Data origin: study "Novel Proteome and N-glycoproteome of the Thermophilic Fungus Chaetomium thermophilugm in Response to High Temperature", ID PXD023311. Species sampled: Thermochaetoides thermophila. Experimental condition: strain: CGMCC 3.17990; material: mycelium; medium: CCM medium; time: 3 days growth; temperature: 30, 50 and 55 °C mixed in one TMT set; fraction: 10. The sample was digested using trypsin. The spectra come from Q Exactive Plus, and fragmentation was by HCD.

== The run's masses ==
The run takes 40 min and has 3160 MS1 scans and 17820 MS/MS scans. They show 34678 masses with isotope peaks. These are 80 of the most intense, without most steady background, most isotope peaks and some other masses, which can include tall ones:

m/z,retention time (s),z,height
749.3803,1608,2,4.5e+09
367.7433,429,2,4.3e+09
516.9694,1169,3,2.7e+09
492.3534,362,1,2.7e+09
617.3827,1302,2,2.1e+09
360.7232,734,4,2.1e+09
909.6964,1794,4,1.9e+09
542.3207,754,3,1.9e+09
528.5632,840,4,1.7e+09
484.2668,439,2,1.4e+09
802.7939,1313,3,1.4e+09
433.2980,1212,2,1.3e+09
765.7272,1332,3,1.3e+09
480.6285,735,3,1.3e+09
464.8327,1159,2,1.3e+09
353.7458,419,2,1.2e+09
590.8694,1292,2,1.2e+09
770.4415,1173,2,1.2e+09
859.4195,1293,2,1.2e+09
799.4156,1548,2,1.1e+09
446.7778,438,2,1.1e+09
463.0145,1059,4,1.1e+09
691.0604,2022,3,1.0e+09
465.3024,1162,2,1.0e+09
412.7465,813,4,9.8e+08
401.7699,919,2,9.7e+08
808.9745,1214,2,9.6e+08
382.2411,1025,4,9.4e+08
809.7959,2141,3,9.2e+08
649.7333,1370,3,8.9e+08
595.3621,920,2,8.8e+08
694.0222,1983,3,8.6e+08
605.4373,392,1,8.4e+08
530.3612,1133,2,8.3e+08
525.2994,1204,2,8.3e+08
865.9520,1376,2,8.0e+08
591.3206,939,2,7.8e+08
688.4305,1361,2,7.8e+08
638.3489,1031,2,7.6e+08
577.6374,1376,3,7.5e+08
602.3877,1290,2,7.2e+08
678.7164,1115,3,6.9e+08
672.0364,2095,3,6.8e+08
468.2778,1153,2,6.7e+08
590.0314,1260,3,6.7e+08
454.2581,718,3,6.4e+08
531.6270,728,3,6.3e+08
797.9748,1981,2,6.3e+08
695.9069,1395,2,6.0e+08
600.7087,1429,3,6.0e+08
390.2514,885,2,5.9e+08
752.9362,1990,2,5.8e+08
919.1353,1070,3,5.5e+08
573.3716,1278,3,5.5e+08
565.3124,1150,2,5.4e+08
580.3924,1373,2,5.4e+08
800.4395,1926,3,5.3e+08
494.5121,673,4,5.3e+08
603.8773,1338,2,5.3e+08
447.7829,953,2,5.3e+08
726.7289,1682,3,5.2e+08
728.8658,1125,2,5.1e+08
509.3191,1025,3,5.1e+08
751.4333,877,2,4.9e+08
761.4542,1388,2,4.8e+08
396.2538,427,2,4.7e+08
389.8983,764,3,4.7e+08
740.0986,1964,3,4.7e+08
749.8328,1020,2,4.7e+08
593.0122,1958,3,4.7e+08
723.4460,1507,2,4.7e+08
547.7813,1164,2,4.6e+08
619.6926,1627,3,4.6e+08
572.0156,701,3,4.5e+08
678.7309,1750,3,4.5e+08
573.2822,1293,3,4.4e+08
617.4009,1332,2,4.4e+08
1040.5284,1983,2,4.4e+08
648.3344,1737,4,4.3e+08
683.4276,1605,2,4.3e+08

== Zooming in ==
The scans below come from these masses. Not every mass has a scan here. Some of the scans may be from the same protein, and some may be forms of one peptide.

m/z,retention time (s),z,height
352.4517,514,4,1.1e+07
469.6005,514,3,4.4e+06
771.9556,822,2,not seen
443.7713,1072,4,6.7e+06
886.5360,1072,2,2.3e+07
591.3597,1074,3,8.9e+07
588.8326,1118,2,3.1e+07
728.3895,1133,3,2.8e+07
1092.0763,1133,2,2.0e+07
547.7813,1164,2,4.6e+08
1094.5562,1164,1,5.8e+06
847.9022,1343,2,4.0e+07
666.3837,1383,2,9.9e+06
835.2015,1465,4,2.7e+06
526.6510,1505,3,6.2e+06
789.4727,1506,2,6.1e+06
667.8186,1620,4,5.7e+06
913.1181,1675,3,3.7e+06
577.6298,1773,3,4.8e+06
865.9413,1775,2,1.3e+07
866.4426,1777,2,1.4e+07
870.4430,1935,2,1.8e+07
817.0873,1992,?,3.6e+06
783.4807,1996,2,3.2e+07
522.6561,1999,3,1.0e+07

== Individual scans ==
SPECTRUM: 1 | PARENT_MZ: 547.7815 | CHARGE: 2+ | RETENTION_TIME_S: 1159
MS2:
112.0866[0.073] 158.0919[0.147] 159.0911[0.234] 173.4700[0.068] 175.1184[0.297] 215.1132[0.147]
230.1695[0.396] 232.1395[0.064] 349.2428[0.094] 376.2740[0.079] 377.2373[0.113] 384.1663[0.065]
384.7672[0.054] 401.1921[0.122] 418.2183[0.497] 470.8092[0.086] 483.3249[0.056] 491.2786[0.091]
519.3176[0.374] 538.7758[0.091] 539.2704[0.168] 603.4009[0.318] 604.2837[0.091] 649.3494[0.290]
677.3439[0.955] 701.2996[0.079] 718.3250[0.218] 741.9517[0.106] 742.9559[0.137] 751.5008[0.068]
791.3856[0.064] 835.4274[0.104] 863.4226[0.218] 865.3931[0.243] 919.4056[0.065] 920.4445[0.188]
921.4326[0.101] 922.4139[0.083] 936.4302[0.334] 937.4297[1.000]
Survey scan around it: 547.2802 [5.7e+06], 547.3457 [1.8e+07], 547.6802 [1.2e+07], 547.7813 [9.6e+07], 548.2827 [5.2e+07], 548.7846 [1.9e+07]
Annotated peaks:
y1 +R	175.1184
y2 +G	232.1395
y3 +W	418.2183
y5 +GE	604.2837
y6 +N	718.3250
b1 +(tmt)-F	377.2373
b2 +N	491.2786
b4 +GE	677.3439
b5 +W	863.4226
b6 +G	920.4445
y1-NH3	158.0919
y2-NH3	215.1132
y3-NH3	401.1921
y6-NH3	701.2996
a1	349.2428
a4	649.3494
a5	835.4274
precursor-H2O++	538.7758
precursor-NH3++	539.2704
imm. R-NH3	112.0866
imm. W	159.0911
whole tag	230.1695
Potential peptides: {"(tmt)-FNGEWGR": "95%"}

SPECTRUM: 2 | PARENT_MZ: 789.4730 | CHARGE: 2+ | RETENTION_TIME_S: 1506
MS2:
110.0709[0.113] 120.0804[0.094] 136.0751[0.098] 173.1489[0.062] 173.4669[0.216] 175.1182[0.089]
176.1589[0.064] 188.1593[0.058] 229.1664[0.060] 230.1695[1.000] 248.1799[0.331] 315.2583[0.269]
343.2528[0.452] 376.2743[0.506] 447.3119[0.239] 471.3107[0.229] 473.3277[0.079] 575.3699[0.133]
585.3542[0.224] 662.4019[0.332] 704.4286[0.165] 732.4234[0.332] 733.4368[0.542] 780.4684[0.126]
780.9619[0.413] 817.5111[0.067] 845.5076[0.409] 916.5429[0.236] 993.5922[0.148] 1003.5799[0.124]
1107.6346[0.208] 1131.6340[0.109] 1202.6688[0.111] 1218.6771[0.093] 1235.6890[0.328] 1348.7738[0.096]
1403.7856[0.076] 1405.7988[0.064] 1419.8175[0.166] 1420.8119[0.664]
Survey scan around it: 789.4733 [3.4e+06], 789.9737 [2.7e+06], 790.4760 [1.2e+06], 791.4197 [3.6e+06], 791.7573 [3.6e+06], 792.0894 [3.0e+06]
Annotated peaks:
y1 +K(tmt)	376.2743
y2 +A	447.3119
y3 +Q	575.3699
y4 +S	662.4019
y5 +A	733.4368
y7 +FI	993.5922
y8 +N	1107.6346
y9 +Q	1235.6890
b1 +(tmt)-I	343.2528
b2 +Q	471.3107
b3 +N	585.3542
b4 +F	732.4234
b5 +I	845.5076
b6 +A	916.5429
b7 +S	1003.5799
b8 +Q	1131.6340
b9 +A	1202.6688
a1	315.2583
a4	704.4286
a5	817.5111
precursor-H2O++	780.4684
precursor-NH3++	780.9619
imm. F	120.0804
whole tag	230.1695
Potential peptides: {"(tmt)-IQNFIASQAK(tmt)": "99%"}

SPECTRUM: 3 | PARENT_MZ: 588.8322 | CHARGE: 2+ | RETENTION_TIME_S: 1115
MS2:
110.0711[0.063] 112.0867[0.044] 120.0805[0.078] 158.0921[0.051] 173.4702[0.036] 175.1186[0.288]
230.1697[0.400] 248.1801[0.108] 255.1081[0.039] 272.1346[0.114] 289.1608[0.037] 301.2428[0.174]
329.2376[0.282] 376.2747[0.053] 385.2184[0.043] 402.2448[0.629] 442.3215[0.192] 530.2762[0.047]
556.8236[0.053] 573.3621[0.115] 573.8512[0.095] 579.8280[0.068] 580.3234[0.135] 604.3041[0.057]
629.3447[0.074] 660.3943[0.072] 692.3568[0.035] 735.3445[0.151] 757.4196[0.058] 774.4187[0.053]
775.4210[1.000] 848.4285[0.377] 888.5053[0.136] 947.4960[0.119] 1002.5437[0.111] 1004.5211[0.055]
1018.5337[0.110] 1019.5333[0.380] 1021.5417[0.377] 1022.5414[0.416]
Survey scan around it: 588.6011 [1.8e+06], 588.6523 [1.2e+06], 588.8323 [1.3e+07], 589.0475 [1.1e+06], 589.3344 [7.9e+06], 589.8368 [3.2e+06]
Annotated peaks:
y1 +R	175.1186
y2 +N	289.1608
y3 +I	402.2448
y5 +SD	604.3041
y6 +M	735.3445
y7 +I	848.4285
b1 +(tmt)-V	329.2376
b2 +I	442.3215
b3 +M	573.3621
b4 +S	660.3943
b5 +D	775.4210
b6 +I	888.5053
b7 +N	1002.5437
y1-NH3	158.0921
y2-NH3	272.1346
y3-NH3	385.2184
a1	301.2428
precursor-H2O++	579.8280
precursor-NH3++	580.3234
imm. R-NH3	112.0867
whole tag	230.1697
Potential peptides: {"(tmt)-VIMSDINR": "99%"}

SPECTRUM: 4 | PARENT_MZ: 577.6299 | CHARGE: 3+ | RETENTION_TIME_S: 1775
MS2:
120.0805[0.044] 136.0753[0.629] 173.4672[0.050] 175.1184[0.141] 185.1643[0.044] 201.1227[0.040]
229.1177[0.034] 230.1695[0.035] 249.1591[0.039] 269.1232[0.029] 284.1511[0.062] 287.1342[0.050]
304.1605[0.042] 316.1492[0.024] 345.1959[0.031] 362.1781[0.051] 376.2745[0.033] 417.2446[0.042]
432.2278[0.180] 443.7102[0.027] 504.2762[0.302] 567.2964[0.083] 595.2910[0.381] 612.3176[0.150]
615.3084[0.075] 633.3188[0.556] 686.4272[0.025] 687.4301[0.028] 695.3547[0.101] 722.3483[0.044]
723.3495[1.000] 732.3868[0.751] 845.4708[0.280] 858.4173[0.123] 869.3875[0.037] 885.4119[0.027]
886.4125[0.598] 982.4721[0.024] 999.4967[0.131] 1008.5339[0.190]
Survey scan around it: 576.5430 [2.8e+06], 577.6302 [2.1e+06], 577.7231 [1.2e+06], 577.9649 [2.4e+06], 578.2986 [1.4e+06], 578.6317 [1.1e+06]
Annotated peaks:
y1 +R	175.1184
y2 +E	304.1605
y3 +I	417.2446
y4 +S	504.2762
y5 +E	633.3188
y6 +V	732.3868
y7 +L	845.4708
y8 +Y	1008.5339
b1 +(tmt)-D	345.1959
b2 +S	432.2278
b3 +Y	595.2910
b4 +Q	723.3495
b5 +Y	886.4125
b6 +L	999.4967
y2-NH3	287.1342
y5-H2O	615.3084
b5-NH3	869.3875
b6-NH3	982.4721
a3	567.2964
a4	695.3547
a5	858.4173
internal-SI	201.1227
internal-VE	229.1177
internal-VES	316.1492
imm. Y	136.0753
whole tag	230.1695
Potential peptides: {"(tmt)-DSYQYLVESIER": "99%"}

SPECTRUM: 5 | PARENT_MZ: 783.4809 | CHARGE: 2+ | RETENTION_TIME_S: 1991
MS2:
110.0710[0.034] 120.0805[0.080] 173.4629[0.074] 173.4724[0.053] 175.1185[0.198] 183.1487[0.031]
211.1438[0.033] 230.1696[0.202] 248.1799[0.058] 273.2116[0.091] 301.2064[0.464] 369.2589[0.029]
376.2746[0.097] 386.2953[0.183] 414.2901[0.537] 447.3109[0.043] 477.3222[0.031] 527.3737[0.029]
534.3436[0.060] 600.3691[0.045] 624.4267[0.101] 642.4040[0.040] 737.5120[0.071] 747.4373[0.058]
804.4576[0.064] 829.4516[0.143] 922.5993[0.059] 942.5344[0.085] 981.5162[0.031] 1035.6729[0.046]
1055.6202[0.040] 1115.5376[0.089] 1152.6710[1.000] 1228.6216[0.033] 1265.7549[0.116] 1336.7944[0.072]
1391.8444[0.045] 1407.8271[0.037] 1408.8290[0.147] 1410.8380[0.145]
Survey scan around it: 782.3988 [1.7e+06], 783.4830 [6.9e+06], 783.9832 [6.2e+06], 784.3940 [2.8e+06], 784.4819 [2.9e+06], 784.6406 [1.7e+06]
Annotated peaks:
y1 +R	175.1185
y8	829.4516
y9 +I	942.5344
y10 +L	1055.6202
y11 +P	1152.6710
y12 +I	1265.7549
b1 +(tmt)-A	301.2064
b2 +I	414.2901
b4 +PL	624.4267
b5 +I	737.5120
b8 +GQL	1035.6729
b12	1391.8444
a1	273.2116
a2	386.2953
internal-IP-CO	183.1487
internal-IP	211.1438
whole tag	230.1696
Potential peptides: {"(tmt)-AIPLIGQLVAADR": "99%"}

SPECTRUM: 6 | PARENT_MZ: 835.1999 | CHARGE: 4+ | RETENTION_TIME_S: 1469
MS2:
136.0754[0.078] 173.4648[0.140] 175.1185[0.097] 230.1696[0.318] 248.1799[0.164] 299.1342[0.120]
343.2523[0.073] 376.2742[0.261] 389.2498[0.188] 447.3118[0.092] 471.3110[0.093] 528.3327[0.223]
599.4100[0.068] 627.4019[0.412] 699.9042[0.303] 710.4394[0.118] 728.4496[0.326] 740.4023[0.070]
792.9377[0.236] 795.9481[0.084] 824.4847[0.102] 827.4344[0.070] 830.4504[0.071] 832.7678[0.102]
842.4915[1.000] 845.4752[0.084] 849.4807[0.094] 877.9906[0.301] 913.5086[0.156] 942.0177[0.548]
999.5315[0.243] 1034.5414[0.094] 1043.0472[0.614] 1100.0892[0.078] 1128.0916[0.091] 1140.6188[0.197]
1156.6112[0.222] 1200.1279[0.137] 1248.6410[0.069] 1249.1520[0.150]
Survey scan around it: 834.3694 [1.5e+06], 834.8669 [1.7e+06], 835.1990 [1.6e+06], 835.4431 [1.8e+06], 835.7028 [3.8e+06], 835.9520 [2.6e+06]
Annotated peaks:
y1 +R	175.1185
y3 +LT	389.2498
y9++	699.9042
y11++ +GE	792.9377
y12++ +L	849.4807
y13++ +G	877.9906
y14++ +A	913.5086
y15++ +G	942.0177
y16++ +D	999.5315
y17++ +S	1043.0472
y19++ +GL	1128.0916
y20++ +G	1156.6112
y21++ +S	1200.1279
y22+++ +P	832.7678
b1 +(tmt)-L	343.2523
b2 +Q	471.3110
b3 +G	528.3327
b4 +V	627.4019
b5 +T	728.4496
b6 +N	842.4915
b10	1140.6188
y17-NH3++	1034.5414
b5-H2O	710.4394
b6-H2O	824.4847
a4	599.4100
internal-NPS	299.1342
whole tag	230.1696
Potential peptides: {"(tmt)-LQGVTNPSGGLSDGAGLGEPK(tmt)FH(cam)VDLTR": "40%", "(tmt)-LQGVTNPSGGLSDGAGLGEPK(tmt)FHVD(cam)LTR": "5%"}

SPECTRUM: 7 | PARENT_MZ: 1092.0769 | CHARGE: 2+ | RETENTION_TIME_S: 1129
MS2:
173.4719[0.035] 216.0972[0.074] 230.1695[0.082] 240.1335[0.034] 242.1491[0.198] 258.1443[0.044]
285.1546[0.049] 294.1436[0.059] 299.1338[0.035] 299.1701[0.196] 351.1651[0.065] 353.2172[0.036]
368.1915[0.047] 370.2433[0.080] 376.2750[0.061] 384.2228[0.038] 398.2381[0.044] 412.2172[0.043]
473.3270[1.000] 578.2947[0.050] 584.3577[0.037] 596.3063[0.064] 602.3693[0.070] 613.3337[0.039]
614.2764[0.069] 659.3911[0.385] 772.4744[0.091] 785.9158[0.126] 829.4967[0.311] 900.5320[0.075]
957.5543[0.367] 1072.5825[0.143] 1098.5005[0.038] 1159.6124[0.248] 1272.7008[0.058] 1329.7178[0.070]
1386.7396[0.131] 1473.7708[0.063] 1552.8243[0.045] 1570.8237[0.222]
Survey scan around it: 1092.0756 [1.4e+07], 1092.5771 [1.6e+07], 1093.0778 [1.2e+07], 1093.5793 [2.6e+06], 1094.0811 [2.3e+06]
Annotated peaks:
y1 +K(tmt)	376.2750
y2 +P	473.3270
y3 +E	602.3693
y4 +G	659.3911
y5 +L	772.4744
y6 +G	829.4967
y7 +A	900.5320
y8 +G	957.5543
y9 +D	1072.5825
y10 +S	1159.6124
y11 +L	1272.7008
y12 +G	1329.7178
y13 +G	1386.7396
y14 +S	1473.7708
y15 +P	1570.8237
y15++	785.9158
b2 +LQ	242.1491
b3 +G	299.1701
b4 +V	398.2381
b6 +TN	613.3337
y3-H2O	584.3577
y15-H2O	1552.8243
b6-NH3	596.3063
a4	370.2433
internal-TN	216.0972
internal-GVT-H2O	240.1335
internal-GVT	258.1443
internal-QGV	285.1546
internal-NPS	299.1338
internal-VTNP	412.2172
whole tag	230.1695
Potential peptides: {"LQGVTNPSGGLSDGAGLGEPK(tmt)": "99%"}

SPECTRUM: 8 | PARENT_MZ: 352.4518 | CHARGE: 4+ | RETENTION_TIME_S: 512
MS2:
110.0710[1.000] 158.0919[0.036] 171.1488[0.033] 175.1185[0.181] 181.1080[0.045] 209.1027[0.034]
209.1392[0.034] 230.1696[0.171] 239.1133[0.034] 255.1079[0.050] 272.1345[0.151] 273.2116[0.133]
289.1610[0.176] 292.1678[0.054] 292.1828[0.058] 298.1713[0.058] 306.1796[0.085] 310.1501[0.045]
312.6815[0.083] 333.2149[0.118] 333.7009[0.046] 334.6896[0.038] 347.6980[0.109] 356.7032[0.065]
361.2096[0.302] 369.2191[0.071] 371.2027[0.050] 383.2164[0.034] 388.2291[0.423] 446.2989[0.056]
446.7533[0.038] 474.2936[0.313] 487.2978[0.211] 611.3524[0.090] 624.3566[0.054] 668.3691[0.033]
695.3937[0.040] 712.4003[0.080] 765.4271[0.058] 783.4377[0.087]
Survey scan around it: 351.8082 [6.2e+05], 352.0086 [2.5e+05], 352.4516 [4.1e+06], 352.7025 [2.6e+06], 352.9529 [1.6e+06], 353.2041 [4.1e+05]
Annotated peaks:
y1 +R	175.1185
y2 +N	289.1610
y3 +V	388.2291
y4 +V	487.2978
y5 +H	624.3566
y5++	312.6815
y6 +A	695.3937
b1 +(tmt)-M	361.2096
b2 +L	474.2936
b3 +H	611.3524
b3++	306.1796
b4 +T	712.4003
b4++	356.7032
b5 +A	783.4377
y1-NH3	158.0919
y2-NH3	272.1345
y3-NH3	371.2027
b4-H2O++	347.6980
b5-H2O	765.4271
b5-H2O++	383.2164
a1	333.2149
a2	446.2989
internal-AH-CO	181.1080
internal-AH	209.1027
internal-HT	239.1133
internal-HTA	310.1501
imm. H	110.0710
whole tag	230.1696
Potential peptides: {"(tmt)-MLHTAHVVNR": "99%"}

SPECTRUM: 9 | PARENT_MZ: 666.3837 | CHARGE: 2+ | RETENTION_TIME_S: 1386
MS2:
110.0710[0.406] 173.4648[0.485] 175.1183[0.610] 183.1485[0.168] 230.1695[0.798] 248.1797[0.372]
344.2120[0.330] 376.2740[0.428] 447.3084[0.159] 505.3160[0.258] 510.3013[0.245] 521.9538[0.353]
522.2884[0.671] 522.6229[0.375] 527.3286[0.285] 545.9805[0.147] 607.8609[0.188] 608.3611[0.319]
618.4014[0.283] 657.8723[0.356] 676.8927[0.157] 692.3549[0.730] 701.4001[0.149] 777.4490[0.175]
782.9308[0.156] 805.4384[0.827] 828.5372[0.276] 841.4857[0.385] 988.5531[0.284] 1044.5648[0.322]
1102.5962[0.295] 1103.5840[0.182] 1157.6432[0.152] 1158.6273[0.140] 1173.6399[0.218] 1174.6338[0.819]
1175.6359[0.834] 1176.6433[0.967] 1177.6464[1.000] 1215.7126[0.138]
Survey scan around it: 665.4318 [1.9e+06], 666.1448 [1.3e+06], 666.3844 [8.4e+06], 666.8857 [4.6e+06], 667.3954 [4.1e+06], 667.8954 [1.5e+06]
Annotated peaks:
y1 +R	175.1183
y5	527.3286
y8 +SNI	841.4857
y9 +F	988.5531
b1 +(tmt)-N	344.2120
b4 +FSN	692.3549
b5 +I	805.4384
b8 +PAA	1044.5648
b9 +L	1157.6432
y5-NH3	510.3013
precursor-NH3++	657.8723
whole tag	230.1695
Potential peptides: {"(tmt)-NFSNIPAALR": "99%"}

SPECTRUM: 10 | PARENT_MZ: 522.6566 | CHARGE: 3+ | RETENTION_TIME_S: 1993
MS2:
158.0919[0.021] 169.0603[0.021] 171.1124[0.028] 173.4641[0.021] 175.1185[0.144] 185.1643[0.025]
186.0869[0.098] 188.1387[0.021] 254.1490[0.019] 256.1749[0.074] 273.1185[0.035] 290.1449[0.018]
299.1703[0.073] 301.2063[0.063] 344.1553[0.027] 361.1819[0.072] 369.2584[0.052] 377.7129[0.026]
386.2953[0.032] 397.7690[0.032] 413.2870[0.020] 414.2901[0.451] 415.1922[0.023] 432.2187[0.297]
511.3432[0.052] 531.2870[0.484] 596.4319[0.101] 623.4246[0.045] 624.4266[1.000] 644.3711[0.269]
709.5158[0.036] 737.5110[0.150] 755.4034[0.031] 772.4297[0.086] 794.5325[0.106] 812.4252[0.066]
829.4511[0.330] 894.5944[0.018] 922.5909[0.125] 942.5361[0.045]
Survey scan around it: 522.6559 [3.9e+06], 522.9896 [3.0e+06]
Same neutral mass as scan 5, at another charge and at about the same time. The peaks in common include scan 5's b1, b2, b4, b5, y1, y8 and y9.
Annotated peaks:
y1 +R	175.1185
y2 +D	290.1449
y3 +A	361.1819
y4 +A	432.2187
y5 +V	531.2870
y6 +L	644.3711
y7 +Q	772.4297
y8 +G	829.4511
y9 +I	942.5361
b1 +(tmt)-A	301.2063
b2 +I	414.2901
b3 +P	511.3432
b4 +L	624.4266
b5 +I	737.5110
b6 +G	794.5325
b7 +Q	922.5909
y1-NH3	158.0919
y2-NH3	273.1185
y3-NH3	344.1553
y4-NH3	415.1922
y7-NH3	755.4034
y7-H2O++	377.7129
y8-NH3	812.4252
a2	386.2953
a4	596.4319
a5	709.5158
a7	894.5944
internal-IG	171.1124
internal-GQ	186.0869
internal-IGQ	299.1703
Potential peptides: {"(tmt)-AIPLIGQLVAADR": "99%"}

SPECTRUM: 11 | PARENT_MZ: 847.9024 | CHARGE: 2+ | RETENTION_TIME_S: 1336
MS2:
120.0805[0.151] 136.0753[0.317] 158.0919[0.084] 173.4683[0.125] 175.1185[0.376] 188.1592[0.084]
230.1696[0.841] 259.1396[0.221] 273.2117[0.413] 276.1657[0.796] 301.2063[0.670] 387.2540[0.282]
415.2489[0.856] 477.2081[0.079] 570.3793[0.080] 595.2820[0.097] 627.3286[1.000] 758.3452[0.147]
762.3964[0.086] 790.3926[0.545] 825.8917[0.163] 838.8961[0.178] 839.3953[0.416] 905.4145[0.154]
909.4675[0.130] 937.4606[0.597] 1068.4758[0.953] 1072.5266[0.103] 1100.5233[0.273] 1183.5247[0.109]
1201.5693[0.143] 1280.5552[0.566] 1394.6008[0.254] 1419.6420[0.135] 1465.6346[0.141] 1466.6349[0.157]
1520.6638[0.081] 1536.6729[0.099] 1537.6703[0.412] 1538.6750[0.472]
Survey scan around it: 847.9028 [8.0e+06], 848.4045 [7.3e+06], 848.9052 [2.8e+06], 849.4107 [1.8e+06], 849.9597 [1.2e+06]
Annotated peaks:
y1 +R	175.1185
y2 +T	276.1657
y4 +TW(diox)	595.2820
y5 +Y	758.3452
y6 +F	905.4145
y7 +Y	1068.4758
y9 +PD	1280.5552
y10 +N	1394.6008
b1 +(tmt)-A	301.2063
b2 +N	415.2489
b4 +PD	627.3286
b5 +Y	790.3926
b6 +F	937.4606
b7 +Y	1100.5233
b8 +T	1201.5693
b9 +W(diox)	1419.6420
y1-NH3	158.0919
y2-NH3	259.1396
y3-NH3	477.2081
a1	273.2117
a2	387.2540
a5	762.3964
a6	909.4675
a7	1072.5266
precursor-H2O++	838.8961
precursor-NH3++	839.3953
imm. F	120.0805
imm. Y	136.0753
whole tag	230.1696
Potential peptides: {"(tmt)-ANPDYFYTW(diox)TR": "90%"}

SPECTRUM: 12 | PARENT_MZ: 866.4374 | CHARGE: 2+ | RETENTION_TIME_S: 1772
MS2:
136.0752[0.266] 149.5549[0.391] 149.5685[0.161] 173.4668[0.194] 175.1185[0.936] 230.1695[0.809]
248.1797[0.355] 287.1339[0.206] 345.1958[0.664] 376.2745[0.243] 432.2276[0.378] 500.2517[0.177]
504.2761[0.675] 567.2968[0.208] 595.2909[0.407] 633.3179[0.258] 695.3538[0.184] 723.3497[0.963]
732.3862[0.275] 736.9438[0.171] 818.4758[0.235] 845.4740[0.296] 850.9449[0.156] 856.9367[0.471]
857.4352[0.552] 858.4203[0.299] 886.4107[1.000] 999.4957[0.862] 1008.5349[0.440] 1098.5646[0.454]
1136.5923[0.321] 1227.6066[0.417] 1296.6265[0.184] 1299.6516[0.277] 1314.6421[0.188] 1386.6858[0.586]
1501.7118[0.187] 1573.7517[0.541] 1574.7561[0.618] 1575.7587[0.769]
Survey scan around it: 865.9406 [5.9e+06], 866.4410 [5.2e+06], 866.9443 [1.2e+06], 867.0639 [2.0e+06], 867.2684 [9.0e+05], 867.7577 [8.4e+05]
Annotated peaks:
y1 +R	175.1185
y4 +SIE	504.2761
y5 +E	633.3179
y6 +V	732.3862
y7 +L	845.4740
y8 +Y	1008.5349
y9 +Q	1136.5923
y10 +Y	1299.6516
y11 +S	1386.6858
b1 +(tmt)-D	345.1958
b2 +S	432.2276
b3 +Y	595.2909
b4 +Q	723.3497
b5 +Y	886.4107
b6 +L	999.4957
b7 +V	1098.5646
b8 +E	1227.6066
b9 +S	1314.6421
y2-NH3	287.1339
b9-H2O	1296.6265
a3	567.2968
a4	695.3538
a5	858.4203
precursor-H2O++	856.9367
precursor-NH3++	857.4352
imm. Y	136.0752
whole tag	230.1695
Potential peptides: {"(tmt)-DSYQYLVESIER as its M+1 isotope": "90%"}

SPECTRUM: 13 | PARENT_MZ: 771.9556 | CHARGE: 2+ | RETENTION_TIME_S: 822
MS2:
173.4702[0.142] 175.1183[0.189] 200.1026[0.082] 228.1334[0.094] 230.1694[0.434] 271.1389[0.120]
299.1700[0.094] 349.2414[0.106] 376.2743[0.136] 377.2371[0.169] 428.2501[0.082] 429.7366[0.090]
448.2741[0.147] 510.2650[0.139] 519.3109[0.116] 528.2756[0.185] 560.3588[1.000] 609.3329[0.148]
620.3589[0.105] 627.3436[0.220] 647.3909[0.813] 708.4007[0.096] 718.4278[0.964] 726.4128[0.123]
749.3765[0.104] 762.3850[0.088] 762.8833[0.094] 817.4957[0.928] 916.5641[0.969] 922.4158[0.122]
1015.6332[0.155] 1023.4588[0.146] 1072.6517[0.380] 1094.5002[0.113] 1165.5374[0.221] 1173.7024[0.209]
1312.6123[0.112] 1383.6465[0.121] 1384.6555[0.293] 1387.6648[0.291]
Annotated peaks:
y1 +K(tmt)	376.2743
y3 +PS	560.3588
y4 +S	647.3909
y5 +A	718.4278
y6 +V	817.4957
y7 +V	916.5641
y8 +V	1015.6332
y9 +G	1072.6517
y10 +T	1173.7024
b3 +VAG	228.1334
b4 +A	299.1700
b7 +ATG	528.2756
b8 +V	627.3436
b9 +V	726.4128
b7-H2O	510.2650
b8-H2O	609.3329
b9-H2O	708.4007
internal-AGA	200.1026
internal-AGAA	271.1389
whole tag	230.1694
Potential peptides: {"VAGAATGVVVASPSK(tmt)": "99%"}

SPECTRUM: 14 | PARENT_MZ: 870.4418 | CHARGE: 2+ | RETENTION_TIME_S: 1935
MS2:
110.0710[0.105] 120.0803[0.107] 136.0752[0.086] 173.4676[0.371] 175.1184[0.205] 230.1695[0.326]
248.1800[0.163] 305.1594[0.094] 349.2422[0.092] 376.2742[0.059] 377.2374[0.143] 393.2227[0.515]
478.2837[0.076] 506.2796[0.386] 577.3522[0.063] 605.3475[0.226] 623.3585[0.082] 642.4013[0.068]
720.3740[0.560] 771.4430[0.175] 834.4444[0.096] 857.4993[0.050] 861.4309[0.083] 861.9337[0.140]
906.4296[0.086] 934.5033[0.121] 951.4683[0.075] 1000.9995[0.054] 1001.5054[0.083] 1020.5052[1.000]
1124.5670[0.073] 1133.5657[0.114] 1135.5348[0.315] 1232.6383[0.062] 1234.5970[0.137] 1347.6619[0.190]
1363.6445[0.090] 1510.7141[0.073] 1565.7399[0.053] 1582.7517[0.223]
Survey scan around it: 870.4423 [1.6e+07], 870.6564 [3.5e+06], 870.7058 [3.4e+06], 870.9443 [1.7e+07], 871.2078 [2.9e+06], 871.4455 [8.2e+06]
Annotated peaks:
y1 +R	175.1184
y3 +AF	393.2227
y7	834.4444
y9 +GE	1020.5052
y10 +N(deam)	1135.5348
y11 +V	1234.5970
y12 +E	1363.6445
b1 +(tmt)-F	377.2374
b2 +E	506.2796
b3 +V	605.3475
b4 +N(deam)	720.3740
b6 +GE	906.4296
b8 +NL	1133.5657
b9 +V	1232.6383
b10 +D	1347.6619
y2-NH3	305.1594
a1	349.2422
a2	478.2837
a3	577.3522
precursor-H2O++	861.4309
precursor-NH3++	861.9337
imm. F	120.0803
whole tag	230.1695
Potential peptides: {"(tmt)-FEVN(deam)GENLVDAFR": "99%"}

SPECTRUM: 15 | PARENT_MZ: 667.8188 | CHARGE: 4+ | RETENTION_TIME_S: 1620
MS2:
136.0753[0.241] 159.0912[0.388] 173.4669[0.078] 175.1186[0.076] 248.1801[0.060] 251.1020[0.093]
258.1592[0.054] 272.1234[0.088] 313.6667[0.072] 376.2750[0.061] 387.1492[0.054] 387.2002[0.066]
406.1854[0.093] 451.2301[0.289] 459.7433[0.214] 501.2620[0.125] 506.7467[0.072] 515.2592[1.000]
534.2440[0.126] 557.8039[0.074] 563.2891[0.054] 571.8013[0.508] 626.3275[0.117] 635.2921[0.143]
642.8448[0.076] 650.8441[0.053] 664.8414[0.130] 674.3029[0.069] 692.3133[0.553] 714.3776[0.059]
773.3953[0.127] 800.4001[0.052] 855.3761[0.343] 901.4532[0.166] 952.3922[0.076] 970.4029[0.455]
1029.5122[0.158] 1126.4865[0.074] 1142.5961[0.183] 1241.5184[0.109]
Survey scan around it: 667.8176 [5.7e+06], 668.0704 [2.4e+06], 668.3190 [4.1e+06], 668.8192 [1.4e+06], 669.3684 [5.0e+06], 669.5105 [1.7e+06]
Annotated peaks: -
Potential peptides: no reliable match

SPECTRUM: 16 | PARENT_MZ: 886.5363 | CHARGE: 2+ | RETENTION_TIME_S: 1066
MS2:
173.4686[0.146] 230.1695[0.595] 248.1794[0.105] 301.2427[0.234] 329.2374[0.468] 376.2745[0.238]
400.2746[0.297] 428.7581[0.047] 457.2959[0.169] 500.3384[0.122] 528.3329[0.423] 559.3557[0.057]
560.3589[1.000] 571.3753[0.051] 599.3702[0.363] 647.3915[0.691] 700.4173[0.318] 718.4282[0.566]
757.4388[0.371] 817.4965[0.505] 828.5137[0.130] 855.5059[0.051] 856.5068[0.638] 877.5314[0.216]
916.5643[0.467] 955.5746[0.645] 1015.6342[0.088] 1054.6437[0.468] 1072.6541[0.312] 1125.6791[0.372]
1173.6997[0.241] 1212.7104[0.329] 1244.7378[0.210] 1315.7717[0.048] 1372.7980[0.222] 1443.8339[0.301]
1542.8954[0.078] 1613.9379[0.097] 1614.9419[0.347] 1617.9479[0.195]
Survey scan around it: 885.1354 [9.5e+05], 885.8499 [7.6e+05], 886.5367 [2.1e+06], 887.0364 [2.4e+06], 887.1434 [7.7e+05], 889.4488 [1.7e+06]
Compared with scan 13, the neutral mass is about 229.16 Da heavier. Recurring here: scan 13's y3, y4, y5, y6, y7, y8, y9 and y10. Moved by the same mass: scan 13's b3 to 457.2959, b4 to 528.3329, b7 to 757.4388, b8 to 856.5068, b9 to 955.5746.
Annotated peaks:
y1 +K(tmt)	376.2745
y3 +PS	560.3589
y4 +S	647.3915
y5 +A	718.4282
y6 +V	817.4965
y7 +V	916.5643
y8 +V	1015.6342
y9 +G	1072.6541
y10 +T	1173.6997
y11 +A	1244.7378
y12 +A	1315.7717
y13 +G	1372.7980
y14 +A	1443.8339
b1 +(tmt)-V	329.2374
b2 +A	400.2746
b3 +G	457.2959
b4 +A	528.3329
b5 +A	599.3702
b6 +T	700.4173
b7 +G	757.4388
b8 +V	856.5068
b9 +V	955.5746
b10 +V	1054.6437
b11 +A	1125.6791
b12 +S	1212.7104
a1	301.2427
a4	500.3384
a5	571.3753
a8	828.5137
precursor-H2O++	877.5314
whole tag	230.1695
Potential peptides: {"(tmt)-VAGAATGVVVASPSK(tmt)": "99%"}

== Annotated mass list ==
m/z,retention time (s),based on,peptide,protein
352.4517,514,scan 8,(tmt)-MLHTAHVVNR,COQ5
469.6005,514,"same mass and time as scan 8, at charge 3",(tmt)-MLHTAHVVNR,COQ5
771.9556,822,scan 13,VAGAATGVVVASPSK(tmt),Glucoamylase (G0RZA2)
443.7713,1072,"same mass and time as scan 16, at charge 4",(tmt)-VAGAATGVVVASPSK(tmt),Glucoamylase (G0RZA2)
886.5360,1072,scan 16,(tmt)-VAGAATGVVVASPSK(tmt),Glucoamylase (G0RZA2)
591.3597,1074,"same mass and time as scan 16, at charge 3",(tmt)-VAGAATGVVVASPSK(tmt),Glucoamylase (G0RZA2)
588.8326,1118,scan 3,(tmt)-VIMSDINR,COQ5
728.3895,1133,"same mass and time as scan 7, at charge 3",LQGVTNPSGGLSDGAGLGEPK(tmt),Glucoamylase (G0RZA2)
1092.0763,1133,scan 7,LQGVTNPSGGLSDGAGLGEPK(tmt),Glucoamylase (G0RZA2)
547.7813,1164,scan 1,(tmt)-FNGEWGR,Glucoamylase (G0RZA2)
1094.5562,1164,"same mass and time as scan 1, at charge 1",(tmt)-FNGEWGR,Glucoamylase (G0RZA2)
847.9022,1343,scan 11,(tmt)-ANPDYFYTW(diox)TR,Glucoamylase (G0RZA2)
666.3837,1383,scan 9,(tmt)-NFSNIPAALR,COQ5
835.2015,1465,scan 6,(tmt)-LQGVTNPSGGLSDGAGLGEPK(tmt)FH(cam)VDLTR (only a guess),"Glucoamylase (G0RZA2), if the peptide is right"
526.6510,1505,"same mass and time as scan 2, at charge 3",(tmt)-IQNFIASQAK(tmt),Glucoamylase (G0RZA2)
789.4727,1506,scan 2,(tmt)-IQNFIASQAK(tmt),Glucoamylase (G0RZA2)
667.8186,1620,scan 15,unlabelled,-
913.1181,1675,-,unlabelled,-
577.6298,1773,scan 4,(tmt)-DSYQYLVESIER,COQ5
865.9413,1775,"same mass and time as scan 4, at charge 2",(tmt)-DSYQYLVESIER,COQ5
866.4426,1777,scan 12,(tmt)-DSYQYLVESIER as its M+1 isotope,COQ5
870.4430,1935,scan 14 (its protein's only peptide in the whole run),(tmt)-FEVN(deam)GENLVDAFR,Kinase (G0S6Z8) (rests on one peptide)
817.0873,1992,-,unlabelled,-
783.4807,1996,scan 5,(tmt)-AIPLIGQLVAADR,COQ5
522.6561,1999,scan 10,(tmt)-AIPLIGQLVAADR,COQ5

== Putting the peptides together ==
- Scans 1, 2, 7, 11, 13 and 16: 5 peptides of Glucoamylase (CTHT_0002240, G0RZA2, Chaetomium thermophilum). These scans cover residues 95-120, 145-175 and 183-189 of its 667 residues. Scan 6 may belong here too.
- Scans 3, 4, 5, 8, 9, 10 and 12: 5 peptides of 2-methoxy-6-polyprenyl-1,4-benzoquinol methylase, mitochondrial (COQ5, G0S8V1, Chaetomium thermophilum). These scans cover residues 158-167, 173-180, 258-267 and 304-328 of its 369 residues.